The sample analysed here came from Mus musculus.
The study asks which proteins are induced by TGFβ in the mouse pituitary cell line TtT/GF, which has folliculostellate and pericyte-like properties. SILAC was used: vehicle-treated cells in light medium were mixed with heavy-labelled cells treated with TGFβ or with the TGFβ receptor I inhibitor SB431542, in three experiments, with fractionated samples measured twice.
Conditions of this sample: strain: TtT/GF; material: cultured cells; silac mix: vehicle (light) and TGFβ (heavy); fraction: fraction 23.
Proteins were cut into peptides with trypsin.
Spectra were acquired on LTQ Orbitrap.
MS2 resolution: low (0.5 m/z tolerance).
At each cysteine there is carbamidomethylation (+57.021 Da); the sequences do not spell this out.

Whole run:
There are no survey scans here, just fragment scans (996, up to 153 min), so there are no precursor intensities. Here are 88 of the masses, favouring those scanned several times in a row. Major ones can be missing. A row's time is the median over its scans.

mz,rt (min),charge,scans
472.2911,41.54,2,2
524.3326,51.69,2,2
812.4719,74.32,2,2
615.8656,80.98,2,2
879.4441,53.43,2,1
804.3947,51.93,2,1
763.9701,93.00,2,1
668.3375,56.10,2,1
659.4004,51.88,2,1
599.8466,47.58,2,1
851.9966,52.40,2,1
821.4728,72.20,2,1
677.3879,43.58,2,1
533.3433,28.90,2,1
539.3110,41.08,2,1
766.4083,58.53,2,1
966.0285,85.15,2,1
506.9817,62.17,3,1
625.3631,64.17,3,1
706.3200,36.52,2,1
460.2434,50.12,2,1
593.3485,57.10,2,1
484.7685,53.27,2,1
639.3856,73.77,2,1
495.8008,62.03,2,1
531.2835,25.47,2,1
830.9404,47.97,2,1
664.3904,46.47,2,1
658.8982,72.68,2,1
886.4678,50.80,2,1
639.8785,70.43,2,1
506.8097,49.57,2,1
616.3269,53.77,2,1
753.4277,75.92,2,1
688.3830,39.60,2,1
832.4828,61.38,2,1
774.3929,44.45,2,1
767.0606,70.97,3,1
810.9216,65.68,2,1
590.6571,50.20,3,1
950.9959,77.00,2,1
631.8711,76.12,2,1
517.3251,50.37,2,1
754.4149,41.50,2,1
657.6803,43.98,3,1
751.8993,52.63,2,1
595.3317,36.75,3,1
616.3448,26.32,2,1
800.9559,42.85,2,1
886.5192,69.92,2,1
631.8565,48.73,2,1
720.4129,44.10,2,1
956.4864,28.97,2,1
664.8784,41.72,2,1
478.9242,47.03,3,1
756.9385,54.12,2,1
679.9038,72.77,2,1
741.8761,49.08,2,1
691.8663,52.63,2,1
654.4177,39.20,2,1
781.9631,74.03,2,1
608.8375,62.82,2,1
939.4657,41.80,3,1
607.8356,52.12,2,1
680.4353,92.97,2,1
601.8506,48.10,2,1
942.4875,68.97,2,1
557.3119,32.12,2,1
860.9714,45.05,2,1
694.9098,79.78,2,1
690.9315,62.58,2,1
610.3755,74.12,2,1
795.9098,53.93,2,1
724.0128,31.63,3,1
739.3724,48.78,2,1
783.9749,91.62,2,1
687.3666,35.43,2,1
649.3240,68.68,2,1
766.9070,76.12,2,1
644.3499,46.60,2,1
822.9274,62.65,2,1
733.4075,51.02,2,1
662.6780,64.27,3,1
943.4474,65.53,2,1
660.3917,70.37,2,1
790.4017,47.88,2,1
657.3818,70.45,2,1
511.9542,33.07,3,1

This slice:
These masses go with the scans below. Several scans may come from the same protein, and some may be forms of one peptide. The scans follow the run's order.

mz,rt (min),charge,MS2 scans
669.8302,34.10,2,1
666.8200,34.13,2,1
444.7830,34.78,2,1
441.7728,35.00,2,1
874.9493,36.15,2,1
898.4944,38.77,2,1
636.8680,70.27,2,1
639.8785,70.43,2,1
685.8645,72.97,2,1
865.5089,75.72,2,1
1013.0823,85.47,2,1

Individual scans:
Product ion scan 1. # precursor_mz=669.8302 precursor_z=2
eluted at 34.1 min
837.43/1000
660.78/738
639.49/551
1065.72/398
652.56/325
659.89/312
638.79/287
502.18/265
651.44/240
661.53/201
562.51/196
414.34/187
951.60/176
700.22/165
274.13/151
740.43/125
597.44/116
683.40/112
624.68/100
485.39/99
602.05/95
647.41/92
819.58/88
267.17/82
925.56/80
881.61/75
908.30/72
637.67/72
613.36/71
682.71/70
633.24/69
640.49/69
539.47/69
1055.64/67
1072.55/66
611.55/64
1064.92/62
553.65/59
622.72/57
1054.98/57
Hits:
1. LCNNPTPQFGGK[+6.0201] (high)
Source protein: Thrombospondin-1 (Thbs1, P35441)
Peak assignments:
y3+ 267.17
y4+ 414.34
y6+ 639.49
y7+ 740.43
y8+ 837.43
y9+ 951.60
y10+ 1065.72
y11++ 613.36
b2+ 274.13
b4+ 502.18
b6+ 700.22
b8+ 925.56
b9+ 1072.55
y8-H2O+ 819.58
b4-NH3+ 485.39
b6-NH3+ 683.40
b8-NH3+ 908.30
b9-NH3+ 1055.64
prec-H2O++ 660.78
y6+ isotope 640.49

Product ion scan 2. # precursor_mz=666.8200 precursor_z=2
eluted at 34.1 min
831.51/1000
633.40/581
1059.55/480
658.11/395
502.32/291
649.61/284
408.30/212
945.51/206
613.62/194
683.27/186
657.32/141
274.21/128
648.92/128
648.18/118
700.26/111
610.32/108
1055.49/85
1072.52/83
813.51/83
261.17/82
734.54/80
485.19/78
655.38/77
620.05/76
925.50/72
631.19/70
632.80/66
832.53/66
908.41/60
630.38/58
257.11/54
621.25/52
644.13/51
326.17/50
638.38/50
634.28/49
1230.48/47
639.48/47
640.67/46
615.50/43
Compared with scan 1, this peptide measures about 6.02 Da lighter. Recurring here: scan 1's b2+, b4+, b6+, b8+ and b9+. Moved by the same mass: scan 1's y3+ to 261.17, y4+ to 408.30, y6+ to 633.40, y7+ to 734.54, y8+ to 831.51.
Hits:
1. LCNNPTPQFGGK (high)
Source protein: Thrombospondin-1 (Thbs1, P35441)
Peak assignments:
y3+ 261.17
y4+ 408.30
y6+ 633.40
y7+ 734.54
y8+ 831.51
y9+ 945.51
y10+ 1059.55
y11++ 610.32
b2+ 274.21
b4+ 502.32
b6+ 700.26
b8+ 925.50
b9+ 1072.52
y8-H2O+ 813.51
b2-NH3+ 257.11
b4-NH3+ 485.19
b6-NH3+ 683.27
b8-NH3+ 908.41
b9-NH3+ 1055.49
prec-H2O++ 658.11
y6+ isotope 634.28
y8+ isotope 832.53

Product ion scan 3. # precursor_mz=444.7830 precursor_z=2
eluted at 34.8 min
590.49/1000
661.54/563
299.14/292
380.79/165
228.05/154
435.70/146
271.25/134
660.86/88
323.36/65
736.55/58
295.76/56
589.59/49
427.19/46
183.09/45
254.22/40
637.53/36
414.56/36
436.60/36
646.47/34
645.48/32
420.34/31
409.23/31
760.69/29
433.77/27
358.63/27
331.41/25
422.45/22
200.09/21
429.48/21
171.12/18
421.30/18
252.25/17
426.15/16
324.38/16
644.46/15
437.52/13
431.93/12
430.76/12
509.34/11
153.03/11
Hits:
1. AGVAPLQVK[+6.0201] (high)
Source protein: Filamin-A (Flna, Q8BTM8)
Peak assignments:
y2+ 252.25
y5+ 590.49
y5++ 295.76
y6+ 661.54
y6++ 331.41
y7+ 760.69
y7++ 380.79
b3+ 228.05
b4+ 299.14
b7+ 637.53
b8+ 736.55
a3+ 200.09
a4+ 271.25
prec-H2O++ 435.70

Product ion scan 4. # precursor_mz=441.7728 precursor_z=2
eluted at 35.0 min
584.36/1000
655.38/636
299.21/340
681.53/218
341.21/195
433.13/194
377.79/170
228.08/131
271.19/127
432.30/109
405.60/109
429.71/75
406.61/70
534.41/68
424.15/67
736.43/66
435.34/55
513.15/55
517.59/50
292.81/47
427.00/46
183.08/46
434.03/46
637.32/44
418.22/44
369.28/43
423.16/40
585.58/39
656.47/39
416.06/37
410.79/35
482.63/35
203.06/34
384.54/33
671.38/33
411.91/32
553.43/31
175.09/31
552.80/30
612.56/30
Compared with scan 3, this peptide measures about 6.02 Da lighter. Shared peaks include scan 3's b3+, b4+, b7+ and b8+. Moved by the same mass, divided by the ion's charge: that scan's y5+ to 584.36, y5++ to 292.81, y6+ to 655.38, y7++ to 377.79.
Hits:
1. AGVAPLQVK (high)
Source protein: Filamin-A (Flna, Q8BTM8)
Peak assignments:
y5+ 584.36
y5++ 292.81
y6+ 655.38
y7++ 377.79
b3+ 228.08
b4+ 299.21
b7+ 637.32
b8+ 736.43
a4+ 271.19
y6+ isotope 656.47

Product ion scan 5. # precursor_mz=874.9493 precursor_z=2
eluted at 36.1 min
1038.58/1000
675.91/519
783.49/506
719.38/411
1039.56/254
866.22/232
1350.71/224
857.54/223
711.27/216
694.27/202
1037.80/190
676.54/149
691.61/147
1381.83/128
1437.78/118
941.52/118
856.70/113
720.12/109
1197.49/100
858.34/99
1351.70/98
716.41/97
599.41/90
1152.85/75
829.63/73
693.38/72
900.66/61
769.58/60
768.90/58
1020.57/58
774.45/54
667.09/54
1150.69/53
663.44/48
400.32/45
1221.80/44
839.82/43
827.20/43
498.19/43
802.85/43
Hits:
1. VLVSPTNPPGATSSCQK[+6.0201] (high)
Source protein: General vesicular transport factor p115 (Uso1, Q9Z1Z0)
Peak assignments:
y6+ 716.41
y9+ 941.52
y10+ 1038.58
y13+ 1350.71
y13++ 675.91
y14+ 1437.78
y14++ 719.38
y15++ 768.90
b13+ 1221.80
y10-H2O+ 1020.57
y13-H2O++ 667.09
b7-H2O+ 693.38
prec-H2O++ 866.22
y10+ isotope 1039.56
y13+ isotope 1351.70

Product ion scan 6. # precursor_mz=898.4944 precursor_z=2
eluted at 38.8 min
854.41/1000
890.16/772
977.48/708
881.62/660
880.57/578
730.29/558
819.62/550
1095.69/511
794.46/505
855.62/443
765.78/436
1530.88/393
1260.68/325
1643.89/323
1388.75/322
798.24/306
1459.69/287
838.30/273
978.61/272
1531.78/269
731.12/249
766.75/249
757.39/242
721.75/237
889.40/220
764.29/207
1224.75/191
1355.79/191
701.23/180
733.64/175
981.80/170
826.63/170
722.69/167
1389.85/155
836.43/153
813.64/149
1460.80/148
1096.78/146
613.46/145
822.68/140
Hits:
1. LAQQMENR[+6.0201]PSVQAALK[+6.0201] (high)
Source protein: Chromatin target of PRMT1 protein (Chtop, Q9CY57)
Peak assignments:
y8+ 819.62
y9+ 981.80
y10+ 1095.69
y11+ 1224.75
y12+ 1355.79
b6+ 701.23
b8+ 977.48
b11+ 1260.68
b12+ 1388.75
b13+ 1459.69
b14+ 1530.88
b15+ 1643.89
b15++ 822.68
y13-H2O++ 733.64
prec-H2O++ 889.40
b8+ isotope 978.61
y10+ isotope 1096.78
b12+ isotope 1389.85
b13+ isotope 1460.80
b14+ isotope 1531.78

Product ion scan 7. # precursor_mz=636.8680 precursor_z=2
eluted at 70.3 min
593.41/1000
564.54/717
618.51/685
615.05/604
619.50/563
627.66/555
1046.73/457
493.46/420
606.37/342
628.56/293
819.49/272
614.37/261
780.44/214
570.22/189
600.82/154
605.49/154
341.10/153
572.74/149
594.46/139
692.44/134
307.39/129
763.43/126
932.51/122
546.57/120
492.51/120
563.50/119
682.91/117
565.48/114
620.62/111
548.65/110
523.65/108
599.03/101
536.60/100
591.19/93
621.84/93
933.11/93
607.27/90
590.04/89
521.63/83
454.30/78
Hits:
1. LININVLSVCK (high)
Source protein: Very-long-chain 3-oxoacyl-CoA reductase (Hsd17b12, O70503)
Peak assignments:
y2+ 307.39
y4+ 493.46
y5+ 606.37
y7+ 819.49
y8+ 932.51
y9+ 1046.73
b3+ 341.10
b4+ 454.30
b7+ 780.44
b7-NH3+ 763.43
prec-H2O++ 627.66
y5+ isotope 607.27

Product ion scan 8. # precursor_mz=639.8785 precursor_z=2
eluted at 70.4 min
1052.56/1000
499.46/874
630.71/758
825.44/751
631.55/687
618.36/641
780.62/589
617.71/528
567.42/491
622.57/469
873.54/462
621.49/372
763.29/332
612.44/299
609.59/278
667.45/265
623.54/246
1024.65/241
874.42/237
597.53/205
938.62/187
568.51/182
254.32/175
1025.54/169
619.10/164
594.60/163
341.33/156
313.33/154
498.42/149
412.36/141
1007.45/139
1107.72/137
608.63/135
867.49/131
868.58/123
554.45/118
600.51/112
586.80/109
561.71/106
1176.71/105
Relative to scan 7, the neutral mass is about 6.02 Da heavier. Shared peaks include scan 7's b3+ and b7+. Shifted by that mass: scan 7's y4+ to 499.46, y5+ to 612.44, y7+ to 825.44, y8+ to 938.62, y9+ to 1052.56.
Hits:
1. LININVLSVCK[+6.0201] (high)
Source protein: Very-long-chain 3-oxoacyl-CoA reductase (Hsd17b12, O70503)
Peak assignments:
y3+ 412.36
y4+ 499.46
y5+ 612.44
y7+ 825.44
y8+ 938.62
y9+ 1052.56
b3+ 341.33
b6+ 667.45
b7+ 780.62
b8+ 867.49
y2+ or a3+ 313.33
prec-H2O++ 630.71

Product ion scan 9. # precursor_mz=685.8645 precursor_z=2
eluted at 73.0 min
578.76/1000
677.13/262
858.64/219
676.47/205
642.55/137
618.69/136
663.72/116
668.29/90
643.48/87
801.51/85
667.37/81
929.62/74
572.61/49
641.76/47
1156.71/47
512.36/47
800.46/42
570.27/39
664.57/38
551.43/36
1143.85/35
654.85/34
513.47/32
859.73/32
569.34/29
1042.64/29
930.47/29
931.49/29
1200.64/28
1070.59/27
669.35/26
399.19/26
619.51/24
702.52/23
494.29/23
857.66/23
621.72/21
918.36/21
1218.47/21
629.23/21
Hits:
1. LTPQMFQQLMK[+6.0201] (high)
Source protein: Eukaryotic translation initiation factor 4 gamma 1 (Eif4g1, Q6NZJ6)
Peak assignments:
y6+ 800.46
y9+ 1156.71
y9++ 578.76
b10+ 1218.47
y8-NH3+ 1042.64
b9-NH3+ 1070.59
b10-H2O+ 1200.64
prec-H2O++ 677.13

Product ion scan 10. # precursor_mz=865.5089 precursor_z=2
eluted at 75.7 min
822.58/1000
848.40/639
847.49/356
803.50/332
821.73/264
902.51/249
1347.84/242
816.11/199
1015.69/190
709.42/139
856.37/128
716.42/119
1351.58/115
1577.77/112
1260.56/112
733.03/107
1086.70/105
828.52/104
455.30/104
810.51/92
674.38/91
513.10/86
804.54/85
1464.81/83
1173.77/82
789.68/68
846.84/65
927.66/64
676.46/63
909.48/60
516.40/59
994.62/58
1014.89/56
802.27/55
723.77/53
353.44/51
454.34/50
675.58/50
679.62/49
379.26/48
Hits:
1. VPSVSSSALVSSLHLLK[+6.0201] (high)
Source protein: Coatomer subunit gamma-1 (Copg1, Q9QZE5)
Peak assignments:
y3+ 379.26
y4+ 516.40
y6+ 716.42
y7+ 803.50
y8+ 902.51
y9+ 1015.69
y10+ 1086.70
y11+ 1173.77
y12+ 1260.56
y13+ 1347.84
y13++ 674.38
y16++ 816.11
b9+ 828.52
b10+ 927.66
b14+ 1351.58
b14++ 676.46
b15+ 1464.81
b15++ 733.03
b16+ 1577.77
b16++ 789.68
b9-H2O+ 810.51
b10-H2O+ 909.48
prec-H2O++ 856.37
y7+ isotope 804.54

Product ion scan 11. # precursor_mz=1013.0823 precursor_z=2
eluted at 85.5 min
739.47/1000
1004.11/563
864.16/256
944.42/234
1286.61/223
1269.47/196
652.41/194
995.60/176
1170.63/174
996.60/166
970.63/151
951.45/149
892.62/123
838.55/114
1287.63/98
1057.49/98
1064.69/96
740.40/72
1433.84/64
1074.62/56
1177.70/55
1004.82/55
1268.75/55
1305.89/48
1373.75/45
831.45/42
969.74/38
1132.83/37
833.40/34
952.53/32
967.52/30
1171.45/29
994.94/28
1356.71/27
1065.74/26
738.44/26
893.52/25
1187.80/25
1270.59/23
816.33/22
Hits:
1. QLGPPVQQIILVSPMGVSR[+6.0201] (high)
Source protein: General vesicular transport factor p115 (Uso1, Q9Z1Z0)
Peak assignments:
y6+ 652.41
y7+ 739.47
y8+ 838.55
y9+ 951.45
y10+ 1064.69
y11+ 1177.70
y12+ 1305.89
y13+ 1433.84
y16++ 864.16
y17++ 892.62
b10+ 1074.62
b11+ 1187.80
b12+ 1286.61
b13+ 1373.75
b8-NH3+ 831.45
b9-NH3+ 944.42
b10-NH3+ 1057.49
b11-NH3+ 1170.63
b12-H2O+ 1268.75
b13-NH3+ 1356.71
prec-H2O++ 1004.11
y7+ isotope 740.40
y9+ isotope 952.53
y10+ isotope 1065.74
b11-NH3+ isotope 1171.45
b12+ isotope 1287.63

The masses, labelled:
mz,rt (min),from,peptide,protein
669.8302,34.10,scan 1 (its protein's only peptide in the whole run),LCNNPTPQFGGK[+6.0201],Thbs1 (rests on one peptide)
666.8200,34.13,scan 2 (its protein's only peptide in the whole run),LCNNPTPQFGGK,Thbs1 (rests on one peptide)
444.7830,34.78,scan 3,AGVAPLQVK[+6.0201],Flna
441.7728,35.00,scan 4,AGVAPLQVK,Flna
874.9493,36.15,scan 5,VLVSPTNPPGATSSCQK[+6.0201],Uso1
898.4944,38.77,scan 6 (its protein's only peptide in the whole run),LAQQMENR[+6.0201]PSVQAALK[+6.0201],Chtop (rests on one peptide)
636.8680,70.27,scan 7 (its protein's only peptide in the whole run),LININVLSVCK,Hsd17b12 (rests on one peptide)
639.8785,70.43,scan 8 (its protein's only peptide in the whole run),LININVLSVCK[+6.0201],Hsd17b12 (rests on one peptide)
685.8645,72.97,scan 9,LTPQMFQQLMK[+6.0201],Eif4g1
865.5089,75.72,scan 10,VPSVSSSALVSSLHLLK[+6.0201],Copg1
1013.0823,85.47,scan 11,QLGPPVQQIILVSPMGVSR[+6.0201],Uso1

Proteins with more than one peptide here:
- Scans 5 and 11: 2 peptides of General vesicular transport factor p115 (Uso1, Q9Z1Z0). These scans cover residues 152-170 and 289-305 of its 959 residues.